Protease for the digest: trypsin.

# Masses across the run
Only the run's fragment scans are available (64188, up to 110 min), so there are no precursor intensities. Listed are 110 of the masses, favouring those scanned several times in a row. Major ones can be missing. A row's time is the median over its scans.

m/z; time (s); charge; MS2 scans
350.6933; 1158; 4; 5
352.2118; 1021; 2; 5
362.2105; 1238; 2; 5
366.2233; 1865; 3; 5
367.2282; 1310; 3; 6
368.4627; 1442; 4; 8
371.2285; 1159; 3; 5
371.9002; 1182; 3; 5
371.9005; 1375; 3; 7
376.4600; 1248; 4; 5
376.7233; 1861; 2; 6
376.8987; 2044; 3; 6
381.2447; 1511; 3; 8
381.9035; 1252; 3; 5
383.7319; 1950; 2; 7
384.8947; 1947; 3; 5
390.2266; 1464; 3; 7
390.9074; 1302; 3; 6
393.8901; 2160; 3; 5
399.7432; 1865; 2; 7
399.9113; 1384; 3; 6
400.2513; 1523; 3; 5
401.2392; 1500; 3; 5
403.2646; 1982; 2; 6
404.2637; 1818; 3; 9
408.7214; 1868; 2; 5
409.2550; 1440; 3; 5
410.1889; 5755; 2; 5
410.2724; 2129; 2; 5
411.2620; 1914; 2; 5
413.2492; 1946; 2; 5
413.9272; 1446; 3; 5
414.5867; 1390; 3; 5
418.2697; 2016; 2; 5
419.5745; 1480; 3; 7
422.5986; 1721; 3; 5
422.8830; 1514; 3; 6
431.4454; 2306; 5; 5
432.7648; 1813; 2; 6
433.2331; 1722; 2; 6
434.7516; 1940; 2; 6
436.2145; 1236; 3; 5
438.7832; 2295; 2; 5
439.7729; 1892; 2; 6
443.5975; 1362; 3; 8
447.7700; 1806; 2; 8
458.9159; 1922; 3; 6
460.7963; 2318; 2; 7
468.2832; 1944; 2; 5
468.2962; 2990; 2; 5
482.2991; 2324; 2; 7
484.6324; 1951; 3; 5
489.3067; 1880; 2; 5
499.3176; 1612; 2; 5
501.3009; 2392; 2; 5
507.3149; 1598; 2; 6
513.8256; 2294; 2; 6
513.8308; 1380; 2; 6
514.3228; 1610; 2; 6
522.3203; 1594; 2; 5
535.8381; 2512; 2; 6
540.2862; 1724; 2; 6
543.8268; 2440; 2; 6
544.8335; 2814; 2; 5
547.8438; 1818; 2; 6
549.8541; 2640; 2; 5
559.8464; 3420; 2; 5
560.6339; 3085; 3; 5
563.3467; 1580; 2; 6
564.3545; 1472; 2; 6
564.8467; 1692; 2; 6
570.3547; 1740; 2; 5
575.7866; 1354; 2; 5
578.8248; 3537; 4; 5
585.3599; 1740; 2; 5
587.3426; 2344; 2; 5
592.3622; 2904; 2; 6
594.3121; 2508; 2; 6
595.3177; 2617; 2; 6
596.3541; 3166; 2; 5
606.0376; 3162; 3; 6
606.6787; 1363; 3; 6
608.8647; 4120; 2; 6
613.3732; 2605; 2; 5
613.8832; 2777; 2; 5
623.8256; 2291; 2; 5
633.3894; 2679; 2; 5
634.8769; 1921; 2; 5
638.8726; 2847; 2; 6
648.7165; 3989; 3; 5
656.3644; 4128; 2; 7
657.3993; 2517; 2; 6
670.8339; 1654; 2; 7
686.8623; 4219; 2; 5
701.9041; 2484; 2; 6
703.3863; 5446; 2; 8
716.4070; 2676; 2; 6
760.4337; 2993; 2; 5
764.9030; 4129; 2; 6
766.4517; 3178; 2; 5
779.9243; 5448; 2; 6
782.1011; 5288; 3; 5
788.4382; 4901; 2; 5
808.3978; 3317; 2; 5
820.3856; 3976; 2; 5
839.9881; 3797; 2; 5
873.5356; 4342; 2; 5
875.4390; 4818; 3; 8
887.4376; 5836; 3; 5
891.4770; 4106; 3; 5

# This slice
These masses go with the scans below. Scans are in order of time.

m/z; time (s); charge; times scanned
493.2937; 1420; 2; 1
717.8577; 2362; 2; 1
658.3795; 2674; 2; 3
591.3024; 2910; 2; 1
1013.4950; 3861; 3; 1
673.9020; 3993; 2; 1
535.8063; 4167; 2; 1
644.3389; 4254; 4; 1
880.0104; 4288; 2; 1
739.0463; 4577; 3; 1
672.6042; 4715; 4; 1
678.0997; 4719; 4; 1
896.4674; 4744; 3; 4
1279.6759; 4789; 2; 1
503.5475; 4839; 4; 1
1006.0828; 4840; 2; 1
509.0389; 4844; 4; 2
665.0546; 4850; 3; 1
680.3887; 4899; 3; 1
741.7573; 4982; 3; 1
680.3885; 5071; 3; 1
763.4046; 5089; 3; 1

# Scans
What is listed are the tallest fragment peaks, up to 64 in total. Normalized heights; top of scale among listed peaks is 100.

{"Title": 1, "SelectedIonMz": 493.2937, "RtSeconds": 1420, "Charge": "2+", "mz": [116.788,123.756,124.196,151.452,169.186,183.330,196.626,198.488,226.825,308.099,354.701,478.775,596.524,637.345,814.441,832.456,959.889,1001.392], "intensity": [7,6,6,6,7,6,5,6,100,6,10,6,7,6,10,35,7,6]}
Fragment annotation: none
Likeliest peptide: no reliable match

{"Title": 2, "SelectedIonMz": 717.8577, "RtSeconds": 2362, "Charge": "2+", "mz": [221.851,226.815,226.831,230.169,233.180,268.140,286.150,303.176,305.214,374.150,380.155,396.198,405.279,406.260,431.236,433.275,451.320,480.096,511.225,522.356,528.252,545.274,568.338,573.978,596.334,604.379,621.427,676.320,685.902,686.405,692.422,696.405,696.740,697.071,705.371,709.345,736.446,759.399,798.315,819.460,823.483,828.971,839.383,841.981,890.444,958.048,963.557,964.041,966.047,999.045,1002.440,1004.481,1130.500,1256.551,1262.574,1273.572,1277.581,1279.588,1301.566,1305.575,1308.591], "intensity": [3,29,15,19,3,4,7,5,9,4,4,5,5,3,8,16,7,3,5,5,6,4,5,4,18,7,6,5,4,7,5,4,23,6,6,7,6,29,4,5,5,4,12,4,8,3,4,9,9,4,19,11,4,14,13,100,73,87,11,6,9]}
Fragment annotation:
  303.176 y2 +QR
  431.236 y3 +Q
  545.274 y4 +N
  676.320 y5 +M
  839.383 y6 +Y
  1002.440 y7 +Y
  433.275 b1 +(+304.21)-Q
  596.334 b2 +Y
  759.399 b3 +Y
  890.444 b4 +M
  1004.481 b5 +N
  286.150 y2-NH3
  528.252 y4-NH3
  405.279 a1
  568.338 a2
  709.345 parent-NH3²⁺
  374.150 int MNQ
  305.214 tag ion
Likeliest peptide: (+304.21)-QYYMNQQR, probability 0.99

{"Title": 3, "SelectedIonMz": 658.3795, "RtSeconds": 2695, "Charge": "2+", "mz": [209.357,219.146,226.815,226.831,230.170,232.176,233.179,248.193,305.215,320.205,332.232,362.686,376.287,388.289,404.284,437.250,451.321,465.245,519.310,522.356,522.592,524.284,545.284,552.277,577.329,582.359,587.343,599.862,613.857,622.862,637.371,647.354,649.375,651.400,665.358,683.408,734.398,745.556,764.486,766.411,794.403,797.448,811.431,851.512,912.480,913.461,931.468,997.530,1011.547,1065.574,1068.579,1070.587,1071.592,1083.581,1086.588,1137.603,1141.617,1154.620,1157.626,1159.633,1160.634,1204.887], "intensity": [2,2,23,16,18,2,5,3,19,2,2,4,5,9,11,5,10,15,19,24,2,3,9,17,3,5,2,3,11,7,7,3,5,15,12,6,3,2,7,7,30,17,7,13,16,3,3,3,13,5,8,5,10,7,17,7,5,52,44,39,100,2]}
Fragment annotation:
  451.321 y1 +K(+304.21)
  683.408 y3 +MT
  797.448 y5 +GG
  912.480 y6 +D
  404.284 b1 +(+304.21)-V
  519.310 b2 +D
  376.287 a1
  649.375 parent-H2O²⁺
  305.215 tag ion
Likeliest peptide: (+304.21)-VDGGMTK(+304.21), probability 0.80; (+304.21)-VDGGTMK(+304.21), probability 0.05; another sequence or form, probability 0.15
The peaks leave doubt about the order of one residue pair.

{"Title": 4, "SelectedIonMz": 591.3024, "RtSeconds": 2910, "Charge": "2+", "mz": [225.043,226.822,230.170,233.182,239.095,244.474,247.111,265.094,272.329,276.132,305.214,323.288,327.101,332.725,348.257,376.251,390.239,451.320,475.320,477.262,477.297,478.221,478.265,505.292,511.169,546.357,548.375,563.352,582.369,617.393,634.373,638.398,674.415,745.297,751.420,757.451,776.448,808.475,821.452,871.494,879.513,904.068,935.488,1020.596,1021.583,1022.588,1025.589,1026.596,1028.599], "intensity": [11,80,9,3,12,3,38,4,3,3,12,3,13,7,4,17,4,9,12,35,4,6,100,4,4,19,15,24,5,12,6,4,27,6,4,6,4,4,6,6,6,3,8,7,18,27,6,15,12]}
Fragment annotation:
  247.111 y2 +PM
  376.251 b1 +(+304.21)-A
  475.320 b2 +V
  546.357 b3 +A
  617.393 b4 +A
  674.415 b5 +G
  821.452 b6 +M(+15.99)
  935.488 b7 +N
  757.451 b6-CH4SO
  871.494 b7-CH4SO
  348.257 a1
  305.214 tag ion
Likeliest peptide: (+304.21)-AVAAGM(+15.99)NPM, probability 0.99

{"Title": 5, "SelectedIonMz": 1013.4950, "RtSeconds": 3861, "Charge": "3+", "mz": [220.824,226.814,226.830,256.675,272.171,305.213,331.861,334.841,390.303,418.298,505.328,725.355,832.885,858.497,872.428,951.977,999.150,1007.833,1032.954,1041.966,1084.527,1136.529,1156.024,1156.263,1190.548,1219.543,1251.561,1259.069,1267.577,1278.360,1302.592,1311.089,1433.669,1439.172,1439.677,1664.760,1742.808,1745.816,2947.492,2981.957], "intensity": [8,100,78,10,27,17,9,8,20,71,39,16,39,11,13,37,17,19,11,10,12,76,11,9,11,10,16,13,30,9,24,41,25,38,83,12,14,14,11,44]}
Fragment annotation:
  725.355 y7
  872.428 y8 +F
  1136.529 y10 +YT
  1251.561 y11 +D
  1664.760 y14 +RQE
  832.885 y14²⁺
  1190.548 y21²⁺
  1267.577 y23²⁺ +PG
  1311.089 y24²⁺ +S
  418.298 b1 +(+304.21)-I
  505.328 b2 +S
  858.497 b6
  951.977 b15²⁺
  1032.954 y18-NH3²⁺
  1259.069 y23-NH3²⁺
  390.303 a1
  305.213 tag ion
Likeliest peptide: (+304.21)-ISPGQAVNTSDRQEDYTFSAGFTSR, probability 0.90

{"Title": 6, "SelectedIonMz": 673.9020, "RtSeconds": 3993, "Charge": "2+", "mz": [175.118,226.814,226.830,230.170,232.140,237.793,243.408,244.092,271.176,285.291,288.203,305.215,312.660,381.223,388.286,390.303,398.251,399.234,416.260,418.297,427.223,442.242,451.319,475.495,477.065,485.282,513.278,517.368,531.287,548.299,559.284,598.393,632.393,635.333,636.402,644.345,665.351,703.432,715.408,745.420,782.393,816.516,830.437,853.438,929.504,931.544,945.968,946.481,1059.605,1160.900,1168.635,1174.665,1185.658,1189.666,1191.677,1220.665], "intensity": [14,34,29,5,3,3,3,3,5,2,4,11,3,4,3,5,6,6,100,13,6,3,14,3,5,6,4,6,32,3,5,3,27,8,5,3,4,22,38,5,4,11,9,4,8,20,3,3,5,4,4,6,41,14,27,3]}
Fragment annotation:
  175.118 y1 +R
  288.203 y2 +L
  416.260 y3 +Q
  531.287 y4 +N(+0.98)
  715.408 y6 +AI
  830.437 y7 +D
  929.504 y8 +V
  418.297 b1 +(+304.21)-L
  517.368 b2 +V
  632.393 b3 +D
  703.432 b4 +A
  816.516 b5 +I
  931.544 b6 +N(+0.98)
  1059.605 b7 +Q
  271.176 y2-NH3
  398.251 y3-H2O
  399.234 y3-NH3
  513.278 y4-H2O
  390.303 a1
  244.092 int N(+0.98)Q
  305.215 tag ion
Likeliest peptide: (+304.21)-LVDAIN(+0.98)QLR, probability 0.99

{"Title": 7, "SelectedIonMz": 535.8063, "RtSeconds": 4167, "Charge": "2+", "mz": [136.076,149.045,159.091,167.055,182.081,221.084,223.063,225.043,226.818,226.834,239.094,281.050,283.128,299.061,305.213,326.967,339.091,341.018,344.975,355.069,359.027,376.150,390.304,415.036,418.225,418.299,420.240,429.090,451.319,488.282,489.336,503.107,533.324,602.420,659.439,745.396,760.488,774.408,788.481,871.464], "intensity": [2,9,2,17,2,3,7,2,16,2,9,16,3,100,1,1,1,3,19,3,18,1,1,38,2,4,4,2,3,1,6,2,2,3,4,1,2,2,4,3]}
Fragment annotation:
  182.081 y1 +Y
  283.128 y2 +T
  418.299 b1 +(+304.21)-I
  489.336 b2 +A
  602.420 b3 +L
  659.439 b4 +G
  788.481 b5 +E
  390.304 a1
  760.488 a5
  136.076 imm Y
  305.213 tag ion
Likeliest peptide: (+304.21)-IALGETY, probability 0.90

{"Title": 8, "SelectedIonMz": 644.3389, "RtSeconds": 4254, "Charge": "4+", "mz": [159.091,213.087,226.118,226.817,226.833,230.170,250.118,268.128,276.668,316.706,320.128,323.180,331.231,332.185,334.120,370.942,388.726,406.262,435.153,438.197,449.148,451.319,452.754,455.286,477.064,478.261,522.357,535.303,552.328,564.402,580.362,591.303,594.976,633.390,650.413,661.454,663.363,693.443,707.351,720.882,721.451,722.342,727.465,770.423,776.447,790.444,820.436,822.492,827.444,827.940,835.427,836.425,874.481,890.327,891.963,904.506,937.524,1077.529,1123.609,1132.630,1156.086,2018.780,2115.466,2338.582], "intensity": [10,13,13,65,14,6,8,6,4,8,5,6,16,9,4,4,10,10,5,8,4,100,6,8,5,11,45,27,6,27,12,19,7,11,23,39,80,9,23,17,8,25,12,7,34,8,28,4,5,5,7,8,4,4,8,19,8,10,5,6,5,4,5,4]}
Fragment annotation:
  451.319 y1 +K(+304.21)
  522.357 y2 +A
  650.413 y3 +Q
  721.451 y4 +A
  822.492 y5 +T
  937.524 y6 +D
  1123.609 y7 +W
  406.262 b1 +(+304.21)-T
  535.303 b2 +E
  663.363 b3 +Q
  776.447 b4 +L
  904.506 b5 +Q
  633.390 y3-NH3
  320.128 int TAM(+15.99)
  334.120 int M(+15.99)W
  435.153 int DTAM(+15.99)
  449.148 int M(+15.99)WD
  159.091 imm W
Likeliest peptide: (+304.21)-TEQLQLDTAM(+15.99)WDTAQAK(+304.21), probability 0.99
Probably mixed in: (+304.21)-NGDMLNQPSTPQPDIPLK(+304.21) (4+, m/z 644.10): y2 564.402, b3 591.303, y3 661.454, b4 722.342, b5 835.427, b7 1077.529

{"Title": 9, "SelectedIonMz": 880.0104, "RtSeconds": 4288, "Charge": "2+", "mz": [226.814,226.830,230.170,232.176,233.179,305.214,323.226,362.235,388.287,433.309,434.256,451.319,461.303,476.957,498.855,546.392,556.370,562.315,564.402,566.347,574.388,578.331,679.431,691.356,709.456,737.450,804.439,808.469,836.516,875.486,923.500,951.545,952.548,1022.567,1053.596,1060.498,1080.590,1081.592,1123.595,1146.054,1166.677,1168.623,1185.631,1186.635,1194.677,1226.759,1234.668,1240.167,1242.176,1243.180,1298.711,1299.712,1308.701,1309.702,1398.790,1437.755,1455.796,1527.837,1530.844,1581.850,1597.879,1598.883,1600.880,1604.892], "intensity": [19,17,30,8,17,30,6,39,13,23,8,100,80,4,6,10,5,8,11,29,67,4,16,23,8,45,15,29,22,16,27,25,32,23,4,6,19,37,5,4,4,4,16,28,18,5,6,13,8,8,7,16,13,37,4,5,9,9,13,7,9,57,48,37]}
Fragment annotation:
  451.319 y1 +K(+304.21)
  566.347 y2 +D
  679.431 y3 +I
  808.469 y4 +E
  923.500 y5 +D
  1022.567 y6 +V
  1185.631 y7 +Y
  1298.711 y8 +I
  362.235 b1 +(+304.21)-G
  461.303 b2 +V
  574.388 b3 +I
  737.450 b4 +Y
  836.516 b5 +V
  951.545 b6 +D
  1080.590 b7 +E
  1308.701 b9 +ID
  433.309 a2
  546.392 a3
  709.456 a4
  305.214 tag ion
Likeliest peptide: (+304.21)-GVIYVDEIDK(+304.21), probability 0.99

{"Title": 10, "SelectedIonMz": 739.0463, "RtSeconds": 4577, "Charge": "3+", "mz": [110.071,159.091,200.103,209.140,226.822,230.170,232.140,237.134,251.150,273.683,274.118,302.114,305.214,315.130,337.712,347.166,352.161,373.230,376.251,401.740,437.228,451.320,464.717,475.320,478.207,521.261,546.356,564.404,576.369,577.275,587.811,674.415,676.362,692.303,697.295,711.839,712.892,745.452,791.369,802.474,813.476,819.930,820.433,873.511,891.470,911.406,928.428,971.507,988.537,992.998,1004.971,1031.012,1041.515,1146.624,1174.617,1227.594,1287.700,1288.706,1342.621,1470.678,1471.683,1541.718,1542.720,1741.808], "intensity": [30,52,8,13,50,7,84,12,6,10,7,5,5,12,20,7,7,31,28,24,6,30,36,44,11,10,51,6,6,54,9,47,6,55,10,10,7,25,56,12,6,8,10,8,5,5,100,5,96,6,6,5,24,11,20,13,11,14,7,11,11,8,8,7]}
Fragment annotation:
  232.140 y2 +GR
  347.166 y3 +D
  478.207 y4 +M
  577.275 y5 +V
  692.303 y6 +D
  791.369 y7 +V
  928.428 y8 +H
  464.717 y8²⁺
  1041.515 y9 +I
  521.261 y9²⁺
  1227.594 y10 +W
  1342.621 y11 +D
  1470.678 y13 +GA
  1541.718 y14 +A
  376.251 b1 +(+304.21)-A
  475.320 b2 +V
  546.356 b3 +A
  674.415 b4 +Q
  745.452 b5 +A
  802.474 b6 +G
  873.511 b7 +A
  988.537 b8 +D
  1174.617 b9 +W
  1287.700 b10 +I
  819.930 b13²⁺ +HVD
  911.406 y8-NH3
  971.507 b8-NH3
  1146.624 a9
  200.103 int AQ
  209.140 int HV-CO
  237.134 int HV
  251.150 int IH
  274.118 int DW-CO
  302.114 int DW
  315.130 int AGAD
  352.161 int HVD
  437.228 int WIH
  110.071 imm H
  159.091 imm W
  305.214 tag ion
  820.433 b13²⁺+i
  1288.706 b10+i
  1471.683 y13+i
  1542.720 y14+i
Likeliest peptide: (+304.21)-AVAQAGADWIHVDVMDGR, probability 0.99

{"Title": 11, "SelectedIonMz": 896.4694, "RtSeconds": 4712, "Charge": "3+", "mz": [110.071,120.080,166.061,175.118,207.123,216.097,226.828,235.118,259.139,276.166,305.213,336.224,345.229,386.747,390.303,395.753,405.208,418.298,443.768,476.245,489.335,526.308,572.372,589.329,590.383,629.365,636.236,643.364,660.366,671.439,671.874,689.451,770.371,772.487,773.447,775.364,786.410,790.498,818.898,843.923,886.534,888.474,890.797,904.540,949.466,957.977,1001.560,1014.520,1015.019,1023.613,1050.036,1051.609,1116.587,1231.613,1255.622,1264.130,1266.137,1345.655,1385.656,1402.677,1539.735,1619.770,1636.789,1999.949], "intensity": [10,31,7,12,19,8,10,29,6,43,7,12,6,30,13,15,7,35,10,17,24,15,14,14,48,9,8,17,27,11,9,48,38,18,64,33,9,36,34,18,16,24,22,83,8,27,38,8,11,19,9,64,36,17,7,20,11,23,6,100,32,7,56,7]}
Fragment annotation:
  175.118 y1 +R
  276.166 y2 +T
  405.208 y3 +E
  476.245 y4 +A
  589.329 y5 +L
  660.366 y6 +A
  773.447 y7 +I
  888.474 y8 +D
  1001.560 y9 +I
  1116.587 y10 +D
  1231.613 y11 +D
  1345.655 y12 +N
  1402.677 y13 +G
  1539.735 y14 +H
  770.371 y14²⁺
  1636.789 y15 +P
  818.898 y15²⁺
  418.298 b1 +(+304.21)-I
  489.335 b2 +A
  590.383 b3 +T
  689.451 b4 +V
  790.498 b5 +T
  904.540 b6 +N
  1051.609 b7 +F
  643.364 b9²⁺ +PH
  671.874 b10²⁺ +G
  786.410 b12²⁺ +ND
  843.923 b13²⁺ +D
  957.977 b15²⁺ +ID
  1014.520 b16²⁺ +I
  1050.036 b17²⁺ +A
  259.139 y2-NH3
  1385.656 y13-NH3
  1619.770 y15-NH3
  572.372 b3-H2O
  671.439 b4-H2O
  772.487 b5-H2O
  886.534 b6-H2O
  390.303 a1
  1023.613 a7
  890.797 parent-NH3³⁺
  207.123 int PH-CO
  216.097 int TN
  235.118 int PH
  636.236 int PHGNDD
  110.071 imm H
  120.080 imm F
  305.213 tag ion
  1015.019 b16²⁺+i
Likeliest peptide: (+304.21)-IATVTNFPHGNDDIDIALAETR, probability 0.99

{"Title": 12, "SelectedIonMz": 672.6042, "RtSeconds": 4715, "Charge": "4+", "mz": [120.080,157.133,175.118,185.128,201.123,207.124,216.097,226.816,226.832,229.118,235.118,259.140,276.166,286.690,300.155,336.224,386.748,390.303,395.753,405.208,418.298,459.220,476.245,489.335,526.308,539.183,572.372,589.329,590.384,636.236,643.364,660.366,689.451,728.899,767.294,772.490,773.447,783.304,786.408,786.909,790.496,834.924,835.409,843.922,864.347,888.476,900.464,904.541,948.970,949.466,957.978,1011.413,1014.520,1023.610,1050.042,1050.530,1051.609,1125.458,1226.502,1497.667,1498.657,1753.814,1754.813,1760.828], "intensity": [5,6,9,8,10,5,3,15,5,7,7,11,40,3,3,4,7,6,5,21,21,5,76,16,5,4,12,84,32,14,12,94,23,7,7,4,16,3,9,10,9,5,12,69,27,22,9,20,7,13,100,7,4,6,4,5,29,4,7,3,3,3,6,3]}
The same neutral mass as scan 11, at another charge and at about the same time. Recurring here: scan 11's y1, y2, y3, y4, y5, y6, y7 and y8.
Fragment annotation:
  175.118 y1 +R
  276.166 y2 +T
  405.208 y3 +E
  476.245 y4 +A
  589.329 y5 +L
  660.366 y6 +A
  773.447 y7 +I
  888.476 y8 +D
  418.298 b1 +(+304.21)-I
  489.335 b2 +A
  590.384 b3 +T
  689.451 b4 +V
  790.496 b5 +T
  904.541 b6 +N
  1051.609 b7 +F
  643.364 b9²⁺ +PH
  728.899 b11²⁺ +GN
  786.408 b12²⁺ +D
  843.922 b13²⁺ +D
  900.464 b14²⁺ +I
  957.978 b15²⁺ +D
  1014.520 b16²⁺ +I
  1050.042 b17²⁺ +A
  259.140 y2-NH3
  459.220 y4-NH3
  572.372 b3-H2O
  772.490 b5-H2O
  834.924 b13-H2O²⁺
  835.409 b13-NH3²⁺
  948.970 b15-H2O²⁺
  390.303 a1
  1023.610 a7
  157.133 int IA-CO
  185.128 int IA
  201.123 int TV
  207.124 int PH-CO
  216.097 int TN
  229.118 int DI
  235.118 int PH
  300.155 int DIA
  636.236 int PHGNDD
  120.080 imm F
  786.909 b12²⁺+i
  949.466 b15-H2O²⁺+i
Likeliest peptide: (+304.21)-IATVTNFPHGNDDIDIALAETR, probability 0.99

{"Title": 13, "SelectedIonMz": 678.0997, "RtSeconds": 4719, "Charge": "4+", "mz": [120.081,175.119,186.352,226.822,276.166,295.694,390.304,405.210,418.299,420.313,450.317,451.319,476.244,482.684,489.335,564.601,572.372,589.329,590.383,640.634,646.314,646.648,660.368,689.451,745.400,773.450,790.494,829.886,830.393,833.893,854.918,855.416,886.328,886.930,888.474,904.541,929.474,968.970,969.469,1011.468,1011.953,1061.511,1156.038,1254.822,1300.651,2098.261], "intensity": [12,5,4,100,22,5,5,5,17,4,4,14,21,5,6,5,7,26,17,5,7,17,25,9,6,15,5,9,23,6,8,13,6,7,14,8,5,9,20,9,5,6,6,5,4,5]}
Compared with scan 12, this peptide measures about 21.98 Da heavier. The peaks in common include that scan's y1, y2, y3, y4, y5, y6, y7 and y8. Moved by the same mass, divided by the ion's charge: scan 12's b13²⁺ to 854.918, b15²⁺ to 968.970.
Fragment annotation:
  175.119 y1 +R
  276.166 y2 +T
  405.210 y3 +E
  476.244 y4 +A
  589.329 y5 +L
  660.368 y6 +A
  773.450 y7 +I
  888.474 y8 +D
  829.886 y15²⁺
  640.634 y17³⁺ +NF
  418.299 b1 +(+304.21)-I
  489.335 b2 +A
  590.383 b3 +T
  689.451 b4 +V
  790.494 b5 +T
  904.541 b6 +N
  854.918 b13²⁺
  968.970 b15²⁺ +ID
  572.372 b3-H2O
  390.304 a1
  120.081 imm F
  855.416 b13²⁺+i
  969.469 b15²⁺+i
Likeliest peptide: (+304.21)-IATVTNFPHGNDDIDIALAETR + a sodium ion in place of a proton (+21.982 Da) (site open), probability 0.90

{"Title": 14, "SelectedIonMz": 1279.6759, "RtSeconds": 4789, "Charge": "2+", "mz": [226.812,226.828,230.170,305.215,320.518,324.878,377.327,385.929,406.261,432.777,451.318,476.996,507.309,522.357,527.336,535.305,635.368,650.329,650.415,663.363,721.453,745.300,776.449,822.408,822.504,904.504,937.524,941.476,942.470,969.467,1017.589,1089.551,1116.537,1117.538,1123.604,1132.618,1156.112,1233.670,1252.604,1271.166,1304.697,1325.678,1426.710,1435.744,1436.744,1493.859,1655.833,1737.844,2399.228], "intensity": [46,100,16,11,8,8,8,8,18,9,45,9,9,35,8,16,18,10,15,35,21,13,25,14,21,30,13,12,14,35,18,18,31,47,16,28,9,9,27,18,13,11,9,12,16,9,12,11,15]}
Against scan 8, this peptide measures about 15.99 Da lighter. Shared peaks include scan 8's b5, y1, y2, y3, y4, y5, y6 and y7.
Fragment annotation:
  451.318 y1 +K(+304.21)
  522.357 y2 +A
  650.415 y3 +Q
  721.453 y4 +A
  822.504 y5 +T
  937.524 y6 +D
  1123.604 y7 +W
  1325.678 y9 +AM
  406.261 b1 +(+304.21)-T
  535.305 b2 +E
  663.363 b3 +Q
  776.449 b4 +L
  904.504 b5 +Q
  1017.589 b6 +L
  1132.618 b7 +D
  1233.670 b8 +T
  1304.697 b9 +A
  1435.744 b10 +M
  507.309 a2
  635.368 a3
  1271.166 parent-NH3²⁺
  305.215 tag ion
  1436.744 b10+i
Likeliest peptide: (+304.21)-TEQLQLDTAMWDTAQAK(+304.21), probability 0.99

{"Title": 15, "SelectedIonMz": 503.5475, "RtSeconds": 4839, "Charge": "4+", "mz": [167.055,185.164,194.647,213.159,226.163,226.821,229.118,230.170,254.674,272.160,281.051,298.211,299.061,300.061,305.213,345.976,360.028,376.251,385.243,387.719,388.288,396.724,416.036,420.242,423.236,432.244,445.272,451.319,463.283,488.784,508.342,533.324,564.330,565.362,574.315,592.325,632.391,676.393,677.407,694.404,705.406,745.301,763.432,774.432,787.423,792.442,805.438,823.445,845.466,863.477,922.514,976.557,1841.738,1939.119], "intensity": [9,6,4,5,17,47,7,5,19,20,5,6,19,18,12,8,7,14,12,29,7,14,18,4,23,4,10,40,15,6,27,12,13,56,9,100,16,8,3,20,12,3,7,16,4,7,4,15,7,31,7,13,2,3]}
Fragment annotation:
  451.319 y1 +K(+304.21)
  226.163 y1²⁺
  508.342 y2 +G
  254.674 y2²⁺
  565.362 y3 +G
  694.404 y4 +E
  823.445 y5 +E
  922.514 y6 +V
  376.251 b1 +(+304.21)-A
  463.283 b2 +S
  592.325 b3 +E
  705.406 b4 +I
  792.442 b5 +S
  863.477 b6 +A
  976.557 b7 +L
  676.393 y4-H2O
  805.438 y5-H2O
  445.272 b2-H2O
  574.315 b3-H2O
  774.432 b5-H2O
  845.466 b6-H2O
  564.330 a3
  185.164 int IV-CO
  213.159 int IV
  229.118 int VE
  272.160 int ISA
  298.211 int ALI
  385.243 int ISAL
  305.213 tag ion
Likeliest peptide: (+304.21)-ASEISALIVEEGGK(+304.21), probability 0.90

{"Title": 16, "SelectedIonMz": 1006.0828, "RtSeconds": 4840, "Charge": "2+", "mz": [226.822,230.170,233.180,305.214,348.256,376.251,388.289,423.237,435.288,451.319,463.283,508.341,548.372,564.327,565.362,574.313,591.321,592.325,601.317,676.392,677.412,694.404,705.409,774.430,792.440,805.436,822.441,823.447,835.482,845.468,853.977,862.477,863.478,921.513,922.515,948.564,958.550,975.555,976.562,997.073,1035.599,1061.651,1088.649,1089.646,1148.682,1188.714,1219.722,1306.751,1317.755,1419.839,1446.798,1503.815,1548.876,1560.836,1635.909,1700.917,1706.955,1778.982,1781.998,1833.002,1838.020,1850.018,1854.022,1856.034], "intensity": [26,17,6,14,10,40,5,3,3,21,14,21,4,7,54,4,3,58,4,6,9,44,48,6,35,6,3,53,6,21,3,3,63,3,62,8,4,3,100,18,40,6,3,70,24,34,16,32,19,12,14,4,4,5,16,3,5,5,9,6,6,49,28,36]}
The same neutral mass as scan 15, in a different charge state and at about the same time. Recurring here: scan 15's b6, b7, y1, y2, y3, y4, y5 and y6.
Fragment annotation:
  451.319 y1 +K(+304.21)
  508.341 y2 +G
  565.362 y3 +G
  694.404 y4 +E
  823.447 y5 +E
  922.515 y6 +V
  1035.599 y7 +I
  1148.682 y8 +L
  1219.722 y9 +A
  1306.751 y10 +S
  1419.839 y11 +I
  1548.876 y12 +E
  1635.909 y13 +S
  376.251 b1 +(+304.21)-A
  463.283 b2 +S
  592.325 b3 +E
  705.409 b4 +I
  792.440 b5 +S
  863.478 b6 +A
  976.562 b7 +L
  1089.646 b8 +I
  1188.714 b9 +V
  1317.755 b10 +E
  1446.798 b11 +E
  1503.815 b12 +G
  1560.836 b13 +G
  676.392 y4-H2O
  805.436 y5-H2O
  574.313 b3-H2O
  774.430 b5-H2O
  845.468 b6-H2O
  958.550 b7-H2O
  348.256 a1
  435.288 a2
  564.327 a3
  677.412 a4
  835.482 a6
  948.564 a7
  1061.651 a8
  997.073 parent-H2O²⁺
  305.214 tag ion
Likeliest peptide: (+304.21)-ASEISALIVEEGGK(+304.21), probability 0.99

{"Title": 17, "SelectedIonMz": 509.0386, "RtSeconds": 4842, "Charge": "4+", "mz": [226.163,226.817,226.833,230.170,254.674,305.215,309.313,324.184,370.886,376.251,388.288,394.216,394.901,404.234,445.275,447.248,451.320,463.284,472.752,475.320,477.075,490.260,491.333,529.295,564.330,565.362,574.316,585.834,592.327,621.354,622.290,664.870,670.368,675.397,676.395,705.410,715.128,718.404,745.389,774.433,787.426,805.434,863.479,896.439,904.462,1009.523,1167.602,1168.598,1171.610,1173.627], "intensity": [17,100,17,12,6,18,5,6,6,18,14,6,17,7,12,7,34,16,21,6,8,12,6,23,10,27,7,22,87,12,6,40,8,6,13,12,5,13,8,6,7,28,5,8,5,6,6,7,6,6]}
Relative to scan 15, the neutral mass is about 21.96 Da heavier. Recurring here: that scan's b2, b3, b4, b6, y1, y1²⁺, y2²⁺ and y3.
Fragment annotation:
  451.320 y1 +K(+304.21)
  226.163 y1²⁺
  254.674 y2²⁺ +G
  565.362 y3 +G
  472.752 y6²⁺ +VE(+21.98)E
  529.295 y7²⁺ +I
  585.834 y8²⁺ +L
  621.354 y9²⁺ +A
  664.870 y10²⁺ +S
  376.251 b1 +(+304.21)-A
  463.284 b2 +S
  592.327 b3 +E
  705.410 b4 +I
  863.479 b6 +SA
  676.395 y4-H2O
  445.275 b2-H2O
  574.316 b3-H2O
  774.433 b5-H2O
  564.330 a3
  305.215 tag ion
Likeliest peptide: (+304.21)-ASEISALIVEEGGK(+304.21) with a sodium ion in place of a proton (+21.982 Da) (unlocalised), probability 0.90

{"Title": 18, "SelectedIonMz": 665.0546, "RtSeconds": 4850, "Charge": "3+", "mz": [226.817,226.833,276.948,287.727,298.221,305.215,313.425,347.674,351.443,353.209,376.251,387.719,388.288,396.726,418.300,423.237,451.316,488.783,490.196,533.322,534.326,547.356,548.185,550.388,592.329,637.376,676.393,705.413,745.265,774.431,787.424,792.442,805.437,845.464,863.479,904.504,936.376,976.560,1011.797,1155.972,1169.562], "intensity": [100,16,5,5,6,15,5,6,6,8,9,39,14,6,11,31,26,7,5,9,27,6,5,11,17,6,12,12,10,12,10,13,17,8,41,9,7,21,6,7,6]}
Against scan 16, the neutral mass is about 18.01 Da lighter. The peaks in common include that scan's b1, b3, b4, b5, b6, b7 and y1. Moved by the same mass: scan 16's y4 to 676.393, y5 to 805.437, y6 to 904.504.
Fragment annotation:
  451.316 y1 +K(+304.21)
  676.393 y4 +E(-18.01)GG
  805.437 y5 +E
  904.504 y6 +V
  376.251 b1 +(+304.21)-A
  592.329 b3 +SE
  705.413 b4 +I
  792.442 b5 +S
  863.479 b6 +A
  976.560 b7 +L
  787.424 y5-H2O
  774.431 b5-H2O
  845.464 b6-H2O
  305.215 tag ion
Likeliest peptide: (+304.21)-ASEISALIVEE(-18.01)GGK(+304.21), probability 0.60; (+304.21)-ASEISALIVE(-18.01)EGGK(+304.21), probability 0.10; another sequence or form, probability 0.30
Positional isomers that this scan does not fully resolve.

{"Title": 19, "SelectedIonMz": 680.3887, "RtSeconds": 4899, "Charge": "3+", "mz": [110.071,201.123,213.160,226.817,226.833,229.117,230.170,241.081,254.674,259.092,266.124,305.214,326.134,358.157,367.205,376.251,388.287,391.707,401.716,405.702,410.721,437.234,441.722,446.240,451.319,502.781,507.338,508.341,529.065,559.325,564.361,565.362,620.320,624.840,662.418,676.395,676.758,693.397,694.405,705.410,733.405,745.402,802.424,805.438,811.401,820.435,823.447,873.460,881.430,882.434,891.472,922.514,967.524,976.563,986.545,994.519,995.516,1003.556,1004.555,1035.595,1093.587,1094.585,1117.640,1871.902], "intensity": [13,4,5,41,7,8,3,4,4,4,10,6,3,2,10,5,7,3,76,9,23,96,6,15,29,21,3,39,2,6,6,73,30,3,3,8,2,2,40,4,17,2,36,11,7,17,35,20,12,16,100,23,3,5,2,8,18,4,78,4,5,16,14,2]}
Compared with scan 15, this peptide measures about 27.98 Da heavier. The peaks in common include that scan's b1, y1, y2, y2²⁺, y3, y4, y5 and y6. Moved by the same mass: that scan's b3 to 620.320, b4 to 733.405, b5 to 820.435, b6 to 891.472, b7 to 1004.555.
Fragment annotation:
  451.319 y1 +K(+304.21)
  508.341 y2 +G
  254.674 y2²⁺
  565.362 y3 +G
  694.405 y4 +E
  823.447 y5 +E
  922.514 y6 +V
  1035.595 y7 +I
  376.251 b1 +(+304.21)-A
  620.320 b3 +S(+27.99)E
  733.405 b4 +I
  820.435 b5 +S
  891.472 b6 +A
  1004.555 b7 +L
  1117.640 b8 +I
  676.395 y4-H2O
  805.438 y5-H2O
  802.424 b5-H2O
  873.460 b6-H2O
  986.545 b7-H2O
  705.410 a4
  976.563 a7
  201.123 int IS
  213.160 int IV
  229.117 int VE
  241.081 int EE-H2O
  259.092 int EE
  358.157 int S(+27.99)EI
  305.214 tag ion
Likeliest peptide: (+304.21)-AS(+27.99)EISALIVEEGGK(+304.21), probability 0.90

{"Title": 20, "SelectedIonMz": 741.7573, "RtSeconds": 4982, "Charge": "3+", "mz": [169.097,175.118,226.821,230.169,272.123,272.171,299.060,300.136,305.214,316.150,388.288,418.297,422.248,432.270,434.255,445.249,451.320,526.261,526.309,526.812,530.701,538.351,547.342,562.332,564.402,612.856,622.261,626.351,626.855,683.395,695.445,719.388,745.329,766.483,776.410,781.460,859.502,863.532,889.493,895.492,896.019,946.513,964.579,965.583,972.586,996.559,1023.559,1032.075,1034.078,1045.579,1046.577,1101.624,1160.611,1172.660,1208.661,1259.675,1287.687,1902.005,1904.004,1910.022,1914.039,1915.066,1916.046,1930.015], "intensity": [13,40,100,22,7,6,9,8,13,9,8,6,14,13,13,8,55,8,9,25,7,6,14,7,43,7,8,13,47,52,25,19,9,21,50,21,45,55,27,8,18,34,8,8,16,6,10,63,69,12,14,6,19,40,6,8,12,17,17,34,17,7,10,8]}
Fragment annotation:
  451.320 y1 +K(+304.21)
  564.402 y2 +L
  695.445 y3 +M
  766.483 y4 +A
  863.532 y5 +P
  432.270 y5²⁺
  964.579 y6 +T
  418.297 b1 +(+304.21)-I
  547.342 b2 +E
  719.388 b4 +GD
  776.410 b5 +G
  889.493 b6 +I
  946.513 b7 +G
  1045.579 b8 +V
  1160.611 b9 +D
  1259.675 b10 +V
  272.123 int GVD
  300.136 int PAM
  316.150 int DVT
  305.214 tag ion
  965.583 y6+i
  1046.577 b8+i
Likeliest peptide: (+304.21)-IEGDGIGVDVTPAMLK(+304.21), probability 0.99

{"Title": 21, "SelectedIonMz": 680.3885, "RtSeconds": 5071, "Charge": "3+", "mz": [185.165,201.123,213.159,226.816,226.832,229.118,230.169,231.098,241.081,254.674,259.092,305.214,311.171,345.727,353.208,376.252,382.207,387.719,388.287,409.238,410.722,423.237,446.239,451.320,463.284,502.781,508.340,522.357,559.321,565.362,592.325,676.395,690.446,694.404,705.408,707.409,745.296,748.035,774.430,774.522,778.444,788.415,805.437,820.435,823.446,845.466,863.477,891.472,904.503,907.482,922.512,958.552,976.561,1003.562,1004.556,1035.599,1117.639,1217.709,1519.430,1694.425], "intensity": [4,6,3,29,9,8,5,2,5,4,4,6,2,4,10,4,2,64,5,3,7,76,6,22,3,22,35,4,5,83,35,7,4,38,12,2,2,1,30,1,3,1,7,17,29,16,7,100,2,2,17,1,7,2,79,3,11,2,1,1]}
The same precursor as scan 19, but 3 min later. A modification may sit on another residue here, which would move the fragments between the two sites. Shared peaks include scan 19's y1, y2, y2²⁺, y3, y4, y5, y6 and y7.
Fragment annotation:
  451.320 y1 +K(+304.21)
  508.340 y2 +G
  254.674 y2²⁺
  565.362 y3 +G
  694.404 y4 +E
  823.446 y5 +E
  922.512 y6 +V
  1035.599 y7 +I
  376.252 b1 +(+304.21)-A
  463.284 b2 +S
  592.325 b3 +E
  705.408 b4 +I
  820.435 b5 +S(+27.99)
  891.472 b6 +A
  1004.556 b7 +L
  1117.639 b8 +I
  676.395 y4-H2O
  805.437 y5-H2O
  904.503 y6-H2O
  863.477 a6
  976.561 a7
  185.165 int IV-CO
  201.123 int IS(+27.99)-CO
  213.159 int IV
  229.118 int IS(+27.99)
  231.098 int EE-CO
  241.081 int EE-H2O
  259.092 int EE
  305.214 tag ion
Likeliest peptide: (+304.21)-ASEIS(+27.99)ALIVEEGGK(+304.21), probability 0.90

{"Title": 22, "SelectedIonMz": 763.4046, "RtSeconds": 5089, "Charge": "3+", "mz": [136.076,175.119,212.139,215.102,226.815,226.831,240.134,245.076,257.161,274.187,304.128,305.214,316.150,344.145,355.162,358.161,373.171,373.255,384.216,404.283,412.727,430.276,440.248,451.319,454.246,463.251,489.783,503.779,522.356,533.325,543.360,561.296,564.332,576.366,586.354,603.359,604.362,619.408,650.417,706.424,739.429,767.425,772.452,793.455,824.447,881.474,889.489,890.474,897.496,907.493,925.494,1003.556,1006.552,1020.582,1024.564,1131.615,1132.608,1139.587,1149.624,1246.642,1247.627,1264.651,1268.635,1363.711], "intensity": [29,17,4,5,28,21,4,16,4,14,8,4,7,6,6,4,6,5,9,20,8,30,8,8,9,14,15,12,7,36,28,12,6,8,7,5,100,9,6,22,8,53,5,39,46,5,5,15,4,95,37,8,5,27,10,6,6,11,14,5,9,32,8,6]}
Fragment annotation:
  175.119 y1 +R
  274.187 y2 +V
  373.255 y3 +V
  430.276 y4 +G
  543.360 y5 +L
  706.424 y6 +Y
  793.455 y7 +S
  907.493 y8 +N
  1020.582 y9 +L
  1149.624 y10 +E
  1264.651 y11 +D
  1363.711 y12 +V
  404.283 b1 +(+304.21)-V
  533.325 b2 +E
  604.362 b3 +A
  767.425 b4 +Y
  824.447 b5 +G
  925.494 b6 +T
  1024.564 b7 +V
  1139.587 b8 +D
  1268.635 b9 +E
  257.161 y2-NH3
  889.489 y8-H2O
  890.474 y8-NH3
  1003.556 y9-NH3
  1131.615 y10-H2O
  1132.608 y10-NH3
  1246.642 y11-H2O
  1247.627 y11-NH3
  586.354 b3-H2O
  1006.552 b7-H2O
  576.366 a3
  739.429 a4
  897.496 a6
  215.102 int VD
  245.076 int DE
  316.150 int TVD
  344.145 int VDE
  358.161 int DEL
  373.171 int GTVD
  136.076 imm Y
  305.214 tag ion
Likeliest peptide: (+304.21)-VEAYGTVDELNSYLGVVR, probability 0.99

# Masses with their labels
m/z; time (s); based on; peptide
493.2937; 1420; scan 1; unknown
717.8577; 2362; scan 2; (+304.21)-QYYMNQQR
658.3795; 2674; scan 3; (+304.21)-VDGGMTK(+304.21) (uncertain)
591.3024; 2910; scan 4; (+304.21)-AVAAGM(+15.99)NPM
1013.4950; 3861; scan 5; (+304.21)-ISPGQAVNTSDRQEDYTFSAGFTSR
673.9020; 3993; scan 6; (+304.21)-LVDAIN(+0.98)QLR
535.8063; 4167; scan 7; (+304.21)-IALGETY
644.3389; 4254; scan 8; (+304.21)-TEQLQLDTAM(+15.99)WDTAQAK(+304.21)
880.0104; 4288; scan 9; (+304.21)-GVIYVDEIDK(+304.21)
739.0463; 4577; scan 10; (+304.21)-AVAQAGADWIHVDVMDGR
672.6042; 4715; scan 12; (+304.21)-IATVTNFPHGNDDIDIALAETR
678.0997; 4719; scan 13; (+304.21)-IATVTNFPHGNDDIDIALAETR with a sodium ion in place of a proton (+21.982 Da); the site is not settled
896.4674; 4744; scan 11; (+304.21)-IATVTNFPHGNDDIDIALAETR
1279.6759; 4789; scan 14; (+304.21)-TEQLQLDTAMWDTAQAK(+304.21)
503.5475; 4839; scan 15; (+304.21)-ASEISALIVEEGGK(+304.21)
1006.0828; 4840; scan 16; (+304.21)-ASEISALIVEEGGK(+304.21)
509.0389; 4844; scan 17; (+304.21)-ASEISALIVEEGGK(+304.21) + a sodium ion in place of a proton (+21.982 Da) (site open)
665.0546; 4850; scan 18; (+304.21)-ASEISALIVEE(-18.01)GGK(+304.21) (uncertain)
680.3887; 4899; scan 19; (+304.21)-AS(+27.99)EISALIVEEGGK(+304.21)
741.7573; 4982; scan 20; (+304.21)-IEGDGIGVDVTPAMLK(+304.21)
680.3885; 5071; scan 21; (+304.21)-ASEIS(+27.99)ALIVEEGGK(+304.21)
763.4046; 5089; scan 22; (+304.21)-VEAYGTVDELNSYLGVVR